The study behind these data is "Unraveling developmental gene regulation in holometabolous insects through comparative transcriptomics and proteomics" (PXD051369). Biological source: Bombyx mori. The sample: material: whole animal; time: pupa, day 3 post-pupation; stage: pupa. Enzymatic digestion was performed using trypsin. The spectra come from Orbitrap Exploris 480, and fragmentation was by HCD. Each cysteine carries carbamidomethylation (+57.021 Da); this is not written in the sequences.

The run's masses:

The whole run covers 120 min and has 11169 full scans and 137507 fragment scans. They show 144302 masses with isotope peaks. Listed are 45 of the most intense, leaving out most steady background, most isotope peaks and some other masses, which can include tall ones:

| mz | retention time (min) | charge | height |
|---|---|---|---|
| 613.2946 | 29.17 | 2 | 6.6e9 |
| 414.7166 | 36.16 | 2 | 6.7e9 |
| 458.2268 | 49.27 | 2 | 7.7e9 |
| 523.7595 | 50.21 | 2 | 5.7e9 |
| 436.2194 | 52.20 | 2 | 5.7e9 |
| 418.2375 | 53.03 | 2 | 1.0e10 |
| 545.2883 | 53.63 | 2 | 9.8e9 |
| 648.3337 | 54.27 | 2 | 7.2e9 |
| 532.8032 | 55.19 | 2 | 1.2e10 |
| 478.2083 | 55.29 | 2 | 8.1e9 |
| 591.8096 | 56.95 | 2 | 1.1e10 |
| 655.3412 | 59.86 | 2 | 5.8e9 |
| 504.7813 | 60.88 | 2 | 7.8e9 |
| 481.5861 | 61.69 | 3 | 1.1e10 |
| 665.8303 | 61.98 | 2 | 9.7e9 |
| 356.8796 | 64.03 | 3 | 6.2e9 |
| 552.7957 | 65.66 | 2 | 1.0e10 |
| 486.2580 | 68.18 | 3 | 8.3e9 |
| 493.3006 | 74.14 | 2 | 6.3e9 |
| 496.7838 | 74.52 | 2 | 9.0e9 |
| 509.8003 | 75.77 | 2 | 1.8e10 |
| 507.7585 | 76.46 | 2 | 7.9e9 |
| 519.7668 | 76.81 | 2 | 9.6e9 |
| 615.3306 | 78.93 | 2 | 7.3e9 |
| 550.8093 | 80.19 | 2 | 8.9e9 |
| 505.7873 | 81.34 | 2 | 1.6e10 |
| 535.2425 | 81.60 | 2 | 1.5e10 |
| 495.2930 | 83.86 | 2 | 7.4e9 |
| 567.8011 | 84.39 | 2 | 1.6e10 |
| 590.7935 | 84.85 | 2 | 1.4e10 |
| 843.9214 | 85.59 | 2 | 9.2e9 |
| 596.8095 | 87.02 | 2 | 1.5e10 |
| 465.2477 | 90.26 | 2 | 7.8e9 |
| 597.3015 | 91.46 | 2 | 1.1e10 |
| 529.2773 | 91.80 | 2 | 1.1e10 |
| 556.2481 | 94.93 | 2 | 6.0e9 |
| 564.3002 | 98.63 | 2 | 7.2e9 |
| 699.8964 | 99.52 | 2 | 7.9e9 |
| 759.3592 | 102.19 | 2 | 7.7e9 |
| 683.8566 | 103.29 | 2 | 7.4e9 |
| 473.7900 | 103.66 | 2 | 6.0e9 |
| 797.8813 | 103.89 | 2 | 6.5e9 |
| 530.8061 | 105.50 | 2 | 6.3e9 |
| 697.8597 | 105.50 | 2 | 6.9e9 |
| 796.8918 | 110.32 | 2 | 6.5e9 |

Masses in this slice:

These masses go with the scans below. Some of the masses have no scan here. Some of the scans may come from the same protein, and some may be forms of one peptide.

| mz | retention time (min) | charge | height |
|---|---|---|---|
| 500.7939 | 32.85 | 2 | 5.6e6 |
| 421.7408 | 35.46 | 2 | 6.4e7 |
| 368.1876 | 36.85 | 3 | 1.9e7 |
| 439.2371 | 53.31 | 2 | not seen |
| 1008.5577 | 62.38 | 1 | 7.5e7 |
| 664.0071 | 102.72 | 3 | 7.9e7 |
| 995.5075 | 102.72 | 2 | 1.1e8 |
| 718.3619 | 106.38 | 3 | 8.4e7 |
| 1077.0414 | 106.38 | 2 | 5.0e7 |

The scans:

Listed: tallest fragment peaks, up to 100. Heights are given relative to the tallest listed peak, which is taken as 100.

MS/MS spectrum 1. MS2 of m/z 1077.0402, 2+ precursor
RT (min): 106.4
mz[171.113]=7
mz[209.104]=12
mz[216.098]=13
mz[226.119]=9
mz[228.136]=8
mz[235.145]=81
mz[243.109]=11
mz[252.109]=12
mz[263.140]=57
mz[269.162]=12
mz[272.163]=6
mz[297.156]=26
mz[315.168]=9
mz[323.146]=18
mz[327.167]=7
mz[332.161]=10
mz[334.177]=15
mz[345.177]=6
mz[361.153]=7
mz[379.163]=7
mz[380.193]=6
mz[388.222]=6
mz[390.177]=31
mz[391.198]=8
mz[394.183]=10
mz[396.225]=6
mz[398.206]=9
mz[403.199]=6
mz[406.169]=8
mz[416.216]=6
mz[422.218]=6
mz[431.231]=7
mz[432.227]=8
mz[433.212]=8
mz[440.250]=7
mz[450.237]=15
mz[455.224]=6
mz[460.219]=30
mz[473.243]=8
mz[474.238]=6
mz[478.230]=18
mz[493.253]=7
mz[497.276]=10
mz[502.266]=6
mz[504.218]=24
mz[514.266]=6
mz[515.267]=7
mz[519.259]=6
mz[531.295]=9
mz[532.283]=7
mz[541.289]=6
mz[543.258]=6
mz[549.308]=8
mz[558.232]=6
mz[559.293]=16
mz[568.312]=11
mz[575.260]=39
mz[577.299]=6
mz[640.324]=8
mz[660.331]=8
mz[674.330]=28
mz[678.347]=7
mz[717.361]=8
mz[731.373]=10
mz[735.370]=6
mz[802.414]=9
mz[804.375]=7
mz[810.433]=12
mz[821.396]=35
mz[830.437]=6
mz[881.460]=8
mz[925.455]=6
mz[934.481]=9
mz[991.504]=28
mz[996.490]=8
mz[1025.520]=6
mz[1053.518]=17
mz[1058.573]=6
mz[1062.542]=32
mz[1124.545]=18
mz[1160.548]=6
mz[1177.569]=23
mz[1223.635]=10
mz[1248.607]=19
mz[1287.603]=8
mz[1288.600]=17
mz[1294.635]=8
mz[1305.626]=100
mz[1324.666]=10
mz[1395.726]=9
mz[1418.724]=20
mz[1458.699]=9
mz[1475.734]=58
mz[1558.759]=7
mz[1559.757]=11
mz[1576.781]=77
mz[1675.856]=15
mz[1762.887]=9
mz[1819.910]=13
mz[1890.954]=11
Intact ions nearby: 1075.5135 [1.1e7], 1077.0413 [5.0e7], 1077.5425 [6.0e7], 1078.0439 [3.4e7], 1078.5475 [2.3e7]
Ion assignments:
m/z 1305.626: y13+
m/z 235.145: a2+
m/z 1576.781: y16+
m/z 1475.734: y15+
m/z 263.140: b2+
m/z 575.260: y5+
m/z 821.396: y7+
m/z 1062.542: y10+
m/z 390.177: y3+
m/z 460.219: b5-H2O+
m/z 674.330: y6+
m/z 991.504: y9+
m/z 504.218: y4+
m/z 1177.569: y11+
m/z 1418.724: y14+
m/z 1248.607: y12+
m/z 323.146: int. ANH
m/z 478.230: b5+
m/z 1288.600: y13-NH3+
m/z 559.293: b6-H2O+
m/z 450.237: a5+
m/z 1675.856: y17+
m/z 334.177: b3+
m/z 1819.910: y19+
m/z 216.098: int. AGS
m/z 252.109: int. NH
m/z 209.104: int. HA
m/z 1890.954: y20+
m/z 1559.757: y16-NH3+
m/z 394.183: int. ANHA
m/z 1762.887: y18+
m/z 934.481: y8+
m/z 1458.699: y15-NH3+
m/z 315.168: int. VAGS
m/z 717.361: b8-H2O+
m/z 549.308: a6+
m/z 660.331: b7-H2O+
m/z 432.227: int. FVAN
m/z 391.198: b4+
m/z 228.136: int. VAG
m/z 1287.603: y13-H2O+
m/z 1558.759: y16-H2O+
m/z 804.375: y7-NH3+
m/z 171.113: int. VA
m/z 678.347: b7+
m/z 577.299: b6+
m/z 345.177: int. GSVT
m/z 830.437: b9-H2O+
m/z 558.232: y5-NH3+
m/z 272.163: int. TGL
m/z 735.370: b8+
m/z 1160.548: y11-NH3+
m/z 422.218: int. VANH
Leading candidate: YVAGSVTGLGADAGLFVANHAY
Match confidence: 99%
Also possible: -
From: Fructose-bisphosphate aldolase (778467, A0A8R2DMD5)

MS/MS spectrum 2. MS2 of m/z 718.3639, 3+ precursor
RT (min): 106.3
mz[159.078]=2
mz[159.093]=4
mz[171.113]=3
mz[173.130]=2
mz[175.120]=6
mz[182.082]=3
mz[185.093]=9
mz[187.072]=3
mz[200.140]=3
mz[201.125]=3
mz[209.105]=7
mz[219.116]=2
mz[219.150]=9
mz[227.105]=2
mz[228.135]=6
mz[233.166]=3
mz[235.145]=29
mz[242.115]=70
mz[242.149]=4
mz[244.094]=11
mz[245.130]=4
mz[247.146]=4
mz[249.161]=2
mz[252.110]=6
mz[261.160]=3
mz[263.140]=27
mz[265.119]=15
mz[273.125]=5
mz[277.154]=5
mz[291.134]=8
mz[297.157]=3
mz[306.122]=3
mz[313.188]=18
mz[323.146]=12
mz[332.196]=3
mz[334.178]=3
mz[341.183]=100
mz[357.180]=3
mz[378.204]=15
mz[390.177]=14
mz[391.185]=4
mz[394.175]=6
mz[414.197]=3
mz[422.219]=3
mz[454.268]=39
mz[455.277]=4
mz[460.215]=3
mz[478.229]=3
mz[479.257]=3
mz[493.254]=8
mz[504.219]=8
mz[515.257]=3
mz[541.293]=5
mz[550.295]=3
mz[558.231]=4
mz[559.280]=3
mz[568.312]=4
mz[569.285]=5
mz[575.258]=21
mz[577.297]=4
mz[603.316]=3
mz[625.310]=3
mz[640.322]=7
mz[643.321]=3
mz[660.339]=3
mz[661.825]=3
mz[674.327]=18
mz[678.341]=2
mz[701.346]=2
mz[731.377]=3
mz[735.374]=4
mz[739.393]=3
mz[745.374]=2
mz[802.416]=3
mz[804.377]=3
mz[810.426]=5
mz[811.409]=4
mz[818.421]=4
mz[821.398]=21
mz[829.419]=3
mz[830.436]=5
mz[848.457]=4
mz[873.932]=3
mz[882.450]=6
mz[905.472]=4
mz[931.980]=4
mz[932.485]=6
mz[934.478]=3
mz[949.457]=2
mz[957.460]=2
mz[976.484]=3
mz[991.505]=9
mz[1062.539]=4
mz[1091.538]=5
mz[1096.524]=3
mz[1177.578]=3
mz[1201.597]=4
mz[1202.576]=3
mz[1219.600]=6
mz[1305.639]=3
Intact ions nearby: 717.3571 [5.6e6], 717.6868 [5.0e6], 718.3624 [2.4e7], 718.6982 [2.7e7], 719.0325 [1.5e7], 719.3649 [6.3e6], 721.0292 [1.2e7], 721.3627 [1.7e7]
Same neutral mass as scan 1, at another charge and at about the same time. The peaks in common include scan 1's y5+, y6+, y7+, y8+, y9+, y10+, y11+ and y13+.
Ion assignments:
m/z 235.145: a2+
m/z 263.140: b2+
m/z 821.398: y7+
m/z 575.258: y5+
m/z 674.327: y6+
m/z 390.177: y3+
m/z 323.146: int. ANH
m/z 244.094: int. GAD
m/z 991.505: y9+
m/z 504.219: y4+
m/z 1219.600: b14+
m/z 228.135: int. VAG
m/z 1091.538: b12+
m/z 830.436: b9-H2O+
m/z 848.457: b9+
m/z 1062.539: y10+
m/z 558.231: y5-NH3+
m/z 735.374: b8+
m/z 1201.597: b14-H2O+
m/z 245.130: b2-H2O+
m/z 905.472: b10+
m/z 577.297: b6+
m/z 242.149: int. LGA
m/z 182.082: y1+
m/z 1177.578: y11+
m/z 829.419: y17-H2O++
m/z 1305.639: y13+
m/z 422.219: int. VANH
m/z 804.377: y7-NH3+
m/z 334.178: b3+
m/z 934.478: y8+
m/z 460.215: b5-H2O+
m/z 660.339: b7-H2O+
m/z 357.180: int. LGAD
m/z 478.229: b5+
m/z 559.280: b6-H2O+
m/z 678.341: b7+
m/z 701.346: y14-NH3++
Leading candidate: YVAGSVTGLGADAGLFVANHAY
Match confidence: 99%
Also possible: -
From: Fructose-bisphosphate aldolase (778467, A0A8R2DMD5)

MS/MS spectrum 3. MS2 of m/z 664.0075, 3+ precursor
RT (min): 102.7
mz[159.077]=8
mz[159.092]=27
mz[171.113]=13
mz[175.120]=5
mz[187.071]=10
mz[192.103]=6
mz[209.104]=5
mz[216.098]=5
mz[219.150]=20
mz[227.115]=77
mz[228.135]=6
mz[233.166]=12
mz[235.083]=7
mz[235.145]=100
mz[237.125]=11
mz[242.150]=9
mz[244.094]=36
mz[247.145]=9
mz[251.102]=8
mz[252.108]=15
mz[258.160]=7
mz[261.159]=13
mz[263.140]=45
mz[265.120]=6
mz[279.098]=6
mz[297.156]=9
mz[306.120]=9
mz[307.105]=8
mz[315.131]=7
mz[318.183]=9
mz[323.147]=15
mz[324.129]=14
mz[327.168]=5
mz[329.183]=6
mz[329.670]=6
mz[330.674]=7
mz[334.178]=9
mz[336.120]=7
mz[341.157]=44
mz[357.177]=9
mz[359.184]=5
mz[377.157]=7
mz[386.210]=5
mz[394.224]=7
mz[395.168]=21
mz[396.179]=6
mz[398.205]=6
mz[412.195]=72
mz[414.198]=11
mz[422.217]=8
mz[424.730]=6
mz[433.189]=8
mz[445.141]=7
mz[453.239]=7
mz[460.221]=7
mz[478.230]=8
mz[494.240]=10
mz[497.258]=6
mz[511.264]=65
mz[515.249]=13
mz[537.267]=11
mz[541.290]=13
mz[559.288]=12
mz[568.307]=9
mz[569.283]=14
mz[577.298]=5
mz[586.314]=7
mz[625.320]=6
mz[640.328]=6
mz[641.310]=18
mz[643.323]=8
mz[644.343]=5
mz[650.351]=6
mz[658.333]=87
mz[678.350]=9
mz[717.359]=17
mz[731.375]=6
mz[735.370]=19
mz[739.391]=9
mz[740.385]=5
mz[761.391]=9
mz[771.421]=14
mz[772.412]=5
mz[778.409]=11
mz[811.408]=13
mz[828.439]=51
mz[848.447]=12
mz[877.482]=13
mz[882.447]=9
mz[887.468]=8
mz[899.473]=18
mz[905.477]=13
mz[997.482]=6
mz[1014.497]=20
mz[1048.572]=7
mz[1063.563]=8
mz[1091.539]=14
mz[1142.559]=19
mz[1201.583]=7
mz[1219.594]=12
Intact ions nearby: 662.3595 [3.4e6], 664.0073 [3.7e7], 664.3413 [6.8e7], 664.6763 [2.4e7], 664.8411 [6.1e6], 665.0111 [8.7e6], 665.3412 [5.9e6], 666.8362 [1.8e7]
Relative to scan 1, this peptide measures about 163.07 Da lighter. The peaks in common include scan 1's b2+, b3+, b5+, b6+, b7+ and b8+. Shifted by that mass: scan 1's y3+ to 227.115 (y2+ here), y4+ to 341.157 (y3+ here), y5+ to 412.195 (y4+ here), y6+ to 511.264 (y5+ here), y7+ to 658.333 (y6+ here).
Ion assignments:
m/z 235.145: a2+
m/z 658.333: y6+
m/z 227.115: y2+
m/z 412.195: y4+
m/z 511.264: y5+
m/z 828.439: y8+
m/z 263.140: b2+
m/z 341.157: y3+
m/z 244.094: int. GAD
m/z 395.168: y4-NH3+
m/z 219.150: int. FV-CO
m/z 1014.497: y10+
m/z 735.370: b8+
m/z 1142.559: y12+
m/z 641.310: y6-NH3+
m/z 899.473: y9+
m/z 717.359: b8-H2O+
m/z 323.147: y3-H2O+
m/z 252.108: int. NH
m/z 324.129: y3-NH3+
m/z 771.421: y7+
m/z 1091.539: b12+
m/z 261.159: int. LF
m/z 877.482: a10+
m/z 171.113: int. VA
m/z 811.408: y8-NH3+
m/z 905.477: b10+
m/z 233.166: int. LF-CO
m/z 1219.594: b14+
m/z 848.447: b9+
m/z 559.288: b6-H2O+
m/z 187.071: int. AD
m/z 494.240: y5-NH3+
m/z 247.145: int. FV
m/z 318.183: int. GLF
m/z 357.177: int. LGAD
m/z 242.150: int. LGA
m/z 678.350: b7+
m/z 334.178: b3+
m/z 882.447: y9-NH3+
m/z 887.468: b10-H2O+
m/z 422.217: int. VANH
m/z 478.230: b5+
m/z 159.077: int. TG
m/z 460.221: b5-H2O+
m/z 315.131: int. GADA
m/z 1201.583: b14-H2O+
m/z 650.351: a7+
m/z 329.183: int. TGLG
m/z 228.135: int. VAG
m/z 997.482: y10-NH3+
m/z 329.670: y6++
m/z 577.298: b6+
m/z 216.098: int. AGS
m/z 386.210: y7++
m/z 209.104: y2-H2O+
Leading candidate: YVAGSVTGLGADAGLFVANHA
Match confidence: 99%
Also possible: -
From: Fructose-bisphosphate aldolase (778467, A0A8R2DMD5)

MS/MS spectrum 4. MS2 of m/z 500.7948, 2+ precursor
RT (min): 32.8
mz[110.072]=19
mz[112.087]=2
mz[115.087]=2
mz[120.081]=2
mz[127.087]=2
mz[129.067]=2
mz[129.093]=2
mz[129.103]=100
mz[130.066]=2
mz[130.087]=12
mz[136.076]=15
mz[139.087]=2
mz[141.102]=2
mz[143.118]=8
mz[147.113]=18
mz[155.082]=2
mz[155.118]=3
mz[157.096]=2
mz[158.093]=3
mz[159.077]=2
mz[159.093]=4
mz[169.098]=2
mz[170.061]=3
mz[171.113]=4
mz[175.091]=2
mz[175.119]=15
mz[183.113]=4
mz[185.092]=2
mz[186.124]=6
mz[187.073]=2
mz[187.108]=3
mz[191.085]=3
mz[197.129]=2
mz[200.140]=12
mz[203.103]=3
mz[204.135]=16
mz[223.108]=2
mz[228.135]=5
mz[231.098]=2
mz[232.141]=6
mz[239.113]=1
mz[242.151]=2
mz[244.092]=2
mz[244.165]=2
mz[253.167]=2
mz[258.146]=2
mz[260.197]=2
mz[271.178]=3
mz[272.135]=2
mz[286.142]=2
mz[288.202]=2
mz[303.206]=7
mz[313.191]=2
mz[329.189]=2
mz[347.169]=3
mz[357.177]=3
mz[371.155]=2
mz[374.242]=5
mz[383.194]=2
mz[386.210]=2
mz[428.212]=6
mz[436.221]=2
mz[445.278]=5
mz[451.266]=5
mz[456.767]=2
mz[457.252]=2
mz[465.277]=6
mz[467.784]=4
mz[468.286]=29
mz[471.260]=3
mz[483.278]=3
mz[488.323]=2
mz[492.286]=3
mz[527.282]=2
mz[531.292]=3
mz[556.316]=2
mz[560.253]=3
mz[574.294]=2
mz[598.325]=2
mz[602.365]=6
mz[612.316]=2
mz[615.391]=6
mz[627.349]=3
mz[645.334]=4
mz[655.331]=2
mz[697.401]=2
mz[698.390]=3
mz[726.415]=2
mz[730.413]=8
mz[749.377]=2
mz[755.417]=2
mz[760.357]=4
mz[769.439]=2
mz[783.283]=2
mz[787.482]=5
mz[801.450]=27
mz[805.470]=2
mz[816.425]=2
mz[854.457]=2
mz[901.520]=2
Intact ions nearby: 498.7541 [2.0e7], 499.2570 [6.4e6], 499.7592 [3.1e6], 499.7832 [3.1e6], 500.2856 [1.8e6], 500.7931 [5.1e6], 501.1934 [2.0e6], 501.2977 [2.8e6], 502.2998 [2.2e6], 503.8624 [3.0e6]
Ion assignments:
m/z 129.103: y1-H2O+
m/z 801.450: y9+
m/z 147.113: y1+
m/z 204.135: y2+
m/z 130.087: y1-NH3+
m/z 200.140: b2+
m/z 730.413: y8+
m/z 303.206: y3+
m/z 615.391: y7+
m/z 465.277: y10++
m/z 186.124: y2-H2O+
m/z 228.135: int. AVG
m/z 374.242: y4+
m/z 445.278: y5+
m/z 183.113: b2-NH3+
m/z 271.178: b3+
m/z 627.349: b7+
m/z 698.390: b8+
m/z 492.286: prec-NH3++
m/z 187.108: y2-NH3+
m/z 357.177: int. AN(deam)GL
m/z 386.210: b4+
m/z 286.142: int. N(deam)GL
m/z 242.151: int. GLA
m/z 313.191: int. GLAA
m/z 253.167: b3-H2O+
m/z 456.767: y10-NH3++
m/z 244.092: int. AN(deam)G
m/z 556.316: b6+
Leading candidate: AKAN(deam)GLAAVGK
Match confidence: 99%
Also possible: -
From: Fructose-bisphosphate aldolase (778467, A0A8R2DMD5)

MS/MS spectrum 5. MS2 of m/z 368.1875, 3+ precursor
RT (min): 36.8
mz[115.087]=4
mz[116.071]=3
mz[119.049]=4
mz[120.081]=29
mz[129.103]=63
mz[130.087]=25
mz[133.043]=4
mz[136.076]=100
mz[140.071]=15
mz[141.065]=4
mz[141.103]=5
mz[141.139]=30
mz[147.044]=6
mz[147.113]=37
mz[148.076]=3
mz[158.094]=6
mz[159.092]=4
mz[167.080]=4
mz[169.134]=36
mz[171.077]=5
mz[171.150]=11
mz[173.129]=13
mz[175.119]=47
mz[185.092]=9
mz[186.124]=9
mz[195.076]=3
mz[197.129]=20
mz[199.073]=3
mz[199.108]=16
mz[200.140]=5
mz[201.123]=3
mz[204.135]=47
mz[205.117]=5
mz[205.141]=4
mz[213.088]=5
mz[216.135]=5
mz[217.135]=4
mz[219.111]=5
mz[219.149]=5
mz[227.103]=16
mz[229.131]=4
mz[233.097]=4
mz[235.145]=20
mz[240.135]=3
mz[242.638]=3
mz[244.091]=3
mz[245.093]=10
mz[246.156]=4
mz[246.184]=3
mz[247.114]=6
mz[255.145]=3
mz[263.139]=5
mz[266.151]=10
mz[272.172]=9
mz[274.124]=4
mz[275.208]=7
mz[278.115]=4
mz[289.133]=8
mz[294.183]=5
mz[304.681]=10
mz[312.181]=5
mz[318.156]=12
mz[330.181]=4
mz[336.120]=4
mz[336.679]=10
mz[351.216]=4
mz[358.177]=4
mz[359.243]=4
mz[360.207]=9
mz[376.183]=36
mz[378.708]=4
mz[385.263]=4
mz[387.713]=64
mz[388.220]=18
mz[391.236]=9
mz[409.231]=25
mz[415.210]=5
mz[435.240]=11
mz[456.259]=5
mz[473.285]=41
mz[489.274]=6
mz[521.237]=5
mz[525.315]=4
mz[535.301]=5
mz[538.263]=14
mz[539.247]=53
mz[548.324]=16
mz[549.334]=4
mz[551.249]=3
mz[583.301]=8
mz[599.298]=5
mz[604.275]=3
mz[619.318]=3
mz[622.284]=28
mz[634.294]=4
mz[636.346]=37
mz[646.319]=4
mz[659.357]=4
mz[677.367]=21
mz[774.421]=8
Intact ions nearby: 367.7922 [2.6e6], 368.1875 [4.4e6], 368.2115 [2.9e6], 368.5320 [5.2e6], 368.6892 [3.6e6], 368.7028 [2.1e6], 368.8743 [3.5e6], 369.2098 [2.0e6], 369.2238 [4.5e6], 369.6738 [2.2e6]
Ion assignments: no assignments
Leading candidate: unknown

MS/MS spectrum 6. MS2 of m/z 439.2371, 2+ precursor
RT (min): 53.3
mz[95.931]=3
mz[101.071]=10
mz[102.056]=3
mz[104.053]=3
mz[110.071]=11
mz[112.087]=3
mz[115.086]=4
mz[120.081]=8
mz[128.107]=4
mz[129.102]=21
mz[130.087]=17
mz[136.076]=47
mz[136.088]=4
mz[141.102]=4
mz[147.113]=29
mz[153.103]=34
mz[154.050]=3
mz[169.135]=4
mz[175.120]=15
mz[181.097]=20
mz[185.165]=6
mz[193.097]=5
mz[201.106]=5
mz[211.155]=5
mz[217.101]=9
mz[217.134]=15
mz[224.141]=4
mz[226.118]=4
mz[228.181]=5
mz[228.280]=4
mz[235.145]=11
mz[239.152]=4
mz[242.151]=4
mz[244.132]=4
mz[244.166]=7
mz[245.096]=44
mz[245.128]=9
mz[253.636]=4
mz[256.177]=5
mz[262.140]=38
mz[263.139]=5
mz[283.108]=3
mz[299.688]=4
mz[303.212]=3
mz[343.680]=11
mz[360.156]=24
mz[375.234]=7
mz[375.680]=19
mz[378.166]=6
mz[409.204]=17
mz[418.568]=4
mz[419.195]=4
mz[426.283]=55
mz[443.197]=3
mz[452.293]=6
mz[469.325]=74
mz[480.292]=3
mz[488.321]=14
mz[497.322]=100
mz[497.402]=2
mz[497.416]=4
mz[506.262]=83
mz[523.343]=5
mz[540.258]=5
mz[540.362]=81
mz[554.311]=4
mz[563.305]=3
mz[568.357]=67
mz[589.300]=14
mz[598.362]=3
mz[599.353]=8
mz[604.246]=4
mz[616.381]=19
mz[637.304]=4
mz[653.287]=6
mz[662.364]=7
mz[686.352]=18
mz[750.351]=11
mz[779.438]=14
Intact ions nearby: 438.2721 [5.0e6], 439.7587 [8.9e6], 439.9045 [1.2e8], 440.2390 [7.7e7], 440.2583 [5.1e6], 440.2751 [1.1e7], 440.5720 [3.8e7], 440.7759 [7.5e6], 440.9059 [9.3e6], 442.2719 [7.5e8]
Ion assignments: no assignments
Leading candidate: unassigned
Seems to contain ions of: RVLGAAPM(ox)PFDK, 3+, precursor 439.90. Ions: y1+ 147.113, b2+ 256.177, y2+ 262.140, b4+ 426.283, b5+ 497.322, y4+ 506.262, b6+ 568.357, y6+ 750.351

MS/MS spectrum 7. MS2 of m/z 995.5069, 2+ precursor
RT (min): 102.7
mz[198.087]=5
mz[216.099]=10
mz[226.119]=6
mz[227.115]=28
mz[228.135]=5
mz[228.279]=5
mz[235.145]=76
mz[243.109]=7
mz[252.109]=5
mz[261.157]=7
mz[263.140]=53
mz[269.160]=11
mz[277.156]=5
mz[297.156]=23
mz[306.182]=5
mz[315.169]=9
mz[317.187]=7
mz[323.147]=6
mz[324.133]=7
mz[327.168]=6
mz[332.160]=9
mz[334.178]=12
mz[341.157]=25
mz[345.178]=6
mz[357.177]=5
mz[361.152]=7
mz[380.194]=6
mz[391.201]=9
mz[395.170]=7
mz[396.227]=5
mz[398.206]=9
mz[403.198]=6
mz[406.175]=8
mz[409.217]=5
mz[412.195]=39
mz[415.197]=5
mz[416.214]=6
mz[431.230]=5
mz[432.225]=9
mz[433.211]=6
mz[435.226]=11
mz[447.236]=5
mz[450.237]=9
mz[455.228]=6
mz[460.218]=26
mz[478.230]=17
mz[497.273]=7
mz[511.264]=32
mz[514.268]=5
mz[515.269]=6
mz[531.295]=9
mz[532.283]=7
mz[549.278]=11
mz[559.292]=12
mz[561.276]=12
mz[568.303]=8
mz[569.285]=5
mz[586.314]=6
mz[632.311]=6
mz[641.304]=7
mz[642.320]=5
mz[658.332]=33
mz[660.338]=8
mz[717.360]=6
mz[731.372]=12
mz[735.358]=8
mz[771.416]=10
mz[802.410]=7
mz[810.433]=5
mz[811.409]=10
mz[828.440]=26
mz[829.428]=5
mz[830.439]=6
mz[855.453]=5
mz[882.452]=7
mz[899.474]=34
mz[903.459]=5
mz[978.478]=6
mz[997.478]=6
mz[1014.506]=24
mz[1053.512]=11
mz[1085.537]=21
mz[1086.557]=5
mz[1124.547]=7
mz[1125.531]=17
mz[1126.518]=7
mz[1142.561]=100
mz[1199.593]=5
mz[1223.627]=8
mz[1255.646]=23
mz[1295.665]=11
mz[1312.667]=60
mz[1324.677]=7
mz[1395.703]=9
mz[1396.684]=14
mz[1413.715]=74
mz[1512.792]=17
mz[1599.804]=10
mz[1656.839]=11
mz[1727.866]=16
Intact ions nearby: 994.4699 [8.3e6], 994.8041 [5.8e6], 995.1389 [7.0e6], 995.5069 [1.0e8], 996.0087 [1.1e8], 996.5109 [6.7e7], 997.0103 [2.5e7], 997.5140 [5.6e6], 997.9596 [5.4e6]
Same neutral mass as scan 3, in a different charge state and at about the same time. Recurring here: that scan's y4+, y5+, y6+, y7+, y8+, y9+, y10+ and y12+.
Ion assignments:
m/z 1142.561: y12+
m/z 235.145: a2+
m/z 1413.715: y15+
m/z 1312.667: y14+
m/z 263.140: b2+
m/z 412.195: y4+
m/z 899.474: y9+
m/z 658.332: y6+
m/z 511.264: y5+
m/z 227.115: y2+
m/z 828.440: y8+
m/z 460.218: b5-H2O+
m/z 341.157: y3+
m/z 1014.506: y10+
m/z 1255.646: y13+
m/z 1085.537: y11+
m/z 478.230: b5+
m/z 1125.531: y12-NH3+
m/z 1512.792: y16+
m/z 1727.866: y19+
m/z 1396.684: y15-NH3+
m/z 334.178: b3+
m/z 559.292: b6-H2O+
m/z 1656.839: y18+
m/z 771.416: y7+
m/z 1599.804: y17+
m/z 811.409: y8-NH3+
m/z 216.099: int. AGS
m/z 450.237: a5+
m/z 315.169: int. VAGS
m/z 1395.703: y15-H2O+
m/z 432.225: int. FVAN
m/z 391.201: b4+
m/z 660.338: b7-H2O+
m/z 1124.547: y12-H2O+
m/z 395.170: y4-NH3+
m/z 324.133: y3-NH3+
m/z 882.452: y9-NH3+
m/z 641.304: y6-NH3+
m/z 830.439: b9-H2O+
m/z 323.147: y3-H2O+
m/z 345.178: int. GSVT
m/z 997.478: y10-NH3+
m/z 717.360: b8-H2O+
m/z 357.177: int. LGAD
m/z 228.135: int. VAG
m/z 306.182: a3+
m/z 252.109: int. NH
m/z 198.087: int. AGS-H2O
Leading candidate: YVAGSVTGLGADAGLFVANHA
Match confidence: 99%
Also possible: -
From: Fructose-bisphosphate aldolase (778467, A0A8R2DMD5)

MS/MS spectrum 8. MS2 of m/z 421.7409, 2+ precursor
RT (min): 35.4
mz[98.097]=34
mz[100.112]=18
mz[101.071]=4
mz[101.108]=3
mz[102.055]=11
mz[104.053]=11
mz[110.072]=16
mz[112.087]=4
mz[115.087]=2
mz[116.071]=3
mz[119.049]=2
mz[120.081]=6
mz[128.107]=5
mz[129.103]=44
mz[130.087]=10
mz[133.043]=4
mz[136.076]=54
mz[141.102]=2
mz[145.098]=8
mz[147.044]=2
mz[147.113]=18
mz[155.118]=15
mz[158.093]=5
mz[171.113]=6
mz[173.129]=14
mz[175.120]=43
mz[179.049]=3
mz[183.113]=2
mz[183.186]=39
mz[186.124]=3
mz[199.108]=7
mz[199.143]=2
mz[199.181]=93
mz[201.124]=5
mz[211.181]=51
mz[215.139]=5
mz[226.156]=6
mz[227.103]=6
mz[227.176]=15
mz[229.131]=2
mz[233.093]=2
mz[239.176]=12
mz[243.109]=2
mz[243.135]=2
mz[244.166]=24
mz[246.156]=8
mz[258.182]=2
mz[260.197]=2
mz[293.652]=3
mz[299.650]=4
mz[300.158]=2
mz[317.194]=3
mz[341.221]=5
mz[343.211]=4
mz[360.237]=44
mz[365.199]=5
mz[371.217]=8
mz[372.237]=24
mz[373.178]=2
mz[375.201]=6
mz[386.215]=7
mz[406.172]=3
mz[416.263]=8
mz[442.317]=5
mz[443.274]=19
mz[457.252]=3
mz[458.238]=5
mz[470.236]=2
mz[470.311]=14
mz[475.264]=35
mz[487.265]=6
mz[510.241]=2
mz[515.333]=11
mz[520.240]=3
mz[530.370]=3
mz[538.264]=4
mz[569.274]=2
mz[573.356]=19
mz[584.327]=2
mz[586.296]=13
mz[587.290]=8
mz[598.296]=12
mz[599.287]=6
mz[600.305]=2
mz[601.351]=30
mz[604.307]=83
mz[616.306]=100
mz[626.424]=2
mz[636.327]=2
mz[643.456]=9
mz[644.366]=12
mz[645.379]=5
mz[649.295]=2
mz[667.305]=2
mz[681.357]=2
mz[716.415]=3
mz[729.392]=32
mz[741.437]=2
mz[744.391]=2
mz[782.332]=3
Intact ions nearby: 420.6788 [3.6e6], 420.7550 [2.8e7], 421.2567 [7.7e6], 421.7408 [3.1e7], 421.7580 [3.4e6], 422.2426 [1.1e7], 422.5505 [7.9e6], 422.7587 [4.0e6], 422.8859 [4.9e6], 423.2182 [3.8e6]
Ion assignments:
m/z 175.120: y1+
m/z 729.392: y7+
m/z 244.166: a3+
m/z 246.156: y2+
m/z 365.199: y7++
m/z 158.093: y1-NH3+
m/z 215.139: b2+
m/z 458.238: y4+
m/z 343.211: y3+
m/z 112.087: immonium R-NH3
m/z 229.131: y2-NH3+
Leading candidate: ITGLDPAR
Match confidence: 40%
Also possible: TPENIIR [25%]
Different peptides fit this precursor.

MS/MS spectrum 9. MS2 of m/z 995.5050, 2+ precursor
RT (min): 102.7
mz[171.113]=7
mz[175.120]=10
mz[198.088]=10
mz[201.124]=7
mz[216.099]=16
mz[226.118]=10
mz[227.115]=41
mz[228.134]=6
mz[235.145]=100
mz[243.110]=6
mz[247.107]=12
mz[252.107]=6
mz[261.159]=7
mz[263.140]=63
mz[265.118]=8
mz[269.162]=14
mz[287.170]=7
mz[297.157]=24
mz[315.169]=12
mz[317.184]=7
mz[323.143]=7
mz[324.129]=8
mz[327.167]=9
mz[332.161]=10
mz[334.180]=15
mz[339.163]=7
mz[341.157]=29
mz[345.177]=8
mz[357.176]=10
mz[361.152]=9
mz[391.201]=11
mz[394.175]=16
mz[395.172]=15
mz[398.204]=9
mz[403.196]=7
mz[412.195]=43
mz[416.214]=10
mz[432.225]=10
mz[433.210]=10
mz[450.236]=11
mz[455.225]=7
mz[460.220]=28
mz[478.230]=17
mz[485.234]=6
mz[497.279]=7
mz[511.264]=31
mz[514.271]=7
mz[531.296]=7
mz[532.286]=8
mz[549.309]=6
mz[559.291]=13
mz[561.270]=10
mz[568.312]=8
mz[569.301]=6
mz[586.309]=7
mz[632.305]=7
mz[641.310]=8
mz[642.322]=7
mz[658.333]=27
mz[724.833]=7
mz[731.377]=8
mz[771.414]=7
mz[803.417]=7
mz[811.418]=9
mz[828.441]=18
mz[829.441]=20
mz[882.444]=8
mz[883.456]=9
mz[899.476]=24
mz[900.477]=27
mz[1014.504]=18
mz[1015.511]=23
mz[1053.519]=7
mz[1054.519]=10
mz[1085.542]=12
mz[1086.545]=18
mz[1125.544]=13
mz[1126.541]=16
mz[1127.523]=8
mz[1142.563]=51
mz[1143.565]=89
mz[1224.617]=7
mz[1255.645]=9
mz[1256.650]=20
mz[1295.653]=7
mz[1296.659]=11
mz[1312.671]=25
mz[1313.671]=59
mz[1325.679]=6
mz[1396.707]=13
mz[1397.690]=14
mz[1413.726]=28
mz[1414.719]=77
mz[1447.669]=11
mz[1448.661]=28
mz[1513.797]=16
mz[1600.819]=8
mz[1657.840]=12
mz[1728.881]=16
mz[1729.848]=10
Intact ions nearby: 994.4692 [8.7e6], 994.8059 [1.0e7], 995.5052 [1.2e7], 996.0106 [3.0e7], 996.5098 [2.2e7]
The same precursor as scan 7 and at about the same time. The peaks in common include that scan's y8+, y9+, y10+, y11+, y12+, y13+, y14+ and y15+.
Ion assignments:
m/z 235.145: a2+
m/z 263.140: b2+
m/z 1142.563: y12+
m/z 412.195: y4+
m/z 227.115: y2+
m/z 511.264: y5+
m/z 341.157: y3+
m/z 1413.726: y15+
m/z 460.220: b5-H2O+
m/z 900.477: y9+ isotope
m/z 658.333: y6+
m/z 1312.671: y14+
m/z 899.476: y9+
m/z 1015.511: y10+ isotope
m/z 828.441: y8+
m/z 1014.504: y10+
m/z 478.230: b5+
m/z 216.099: int. AGS
m/z 1126.541: y12-NH3+ isotope
m/z 395.172: y4-NH3+
m/z 334.180: b3+
m/z 1125.544: y12-NH3+
m/z 559.291: b6-H2O+
m/z 1085.542: y11+
m/z 315.169: int. VAGS
m/z 450.236: a5+
m/z 391.201: b4+
m/z 1296.659: y14-NH3+ isotope
m/z 357.176: int. LGAD
m/z 432.225: int. FVAN
m/z 198.088: int. AGS-H2O
m/z 1255.645: y13+
m/z 811.418: y8-NH3+
m/z 345.177: int. GSVT
m/z 641.310: y6-NH3+
m/z 882.444: y9-NH3+
m/z 324.129: y3-NH3+
m/z 261.159: int. LF
m/z 1295.653: y14-NH3+
m/z 201.124: int. VT
m/z 171.113: int. VA
m/z 771.414: y7+
m/z 228.134: int. VAG
Leading candidate: YVAGSVTGLGADAGLFVANHA
Match confidence: 99%
Also possible: -
From: Fructose-bisphosphate aldolase (778467, A0A8R2DMD5)

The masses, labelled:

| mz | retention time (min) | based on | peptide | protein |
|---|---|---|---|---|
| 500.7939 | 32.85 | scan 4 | AKAN(deam)GLAAVGK | Fructose-bisphosphate aldolase (A0A8R2DMD5) |
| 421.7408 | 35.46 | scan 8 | ITGLDPAR (only a guess) | - |
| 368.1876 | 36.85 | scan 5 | not assigned | - |
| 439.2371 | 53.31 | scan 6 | not assigned | - |
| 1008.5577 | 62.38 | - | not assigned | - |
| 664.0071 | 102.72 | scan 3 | YVAGSVTGLGADAGLFVANHA | Fructose-bisphosphate aldolase (A0A8R2DMD5) |
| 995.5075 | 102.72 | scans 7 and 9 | YVAGSVTGLGADAGLFVANHA | Fructose-bisphosphate aldolase (A0A8R2DMD5) |
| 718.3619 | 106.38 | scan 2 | YVAGSVTGLGADAGLFVANHAY | Fructose-bisphosphate aldolase (A0A8R2DMD5) |
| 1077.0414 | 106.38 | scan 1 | YVAGSVTGLGADAGLFVANHAY | Fructose-bisphosphate aldolase (A0A8R2DMD5) |

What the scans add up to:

- Scans 1, 2, 3, 4, 7 and 9: 3 peptides of Fructose-bisphosphate aldolase (778467, A0A8R2DMD5). These scans cover residues 360-370 and 396-417 of its 417 residues.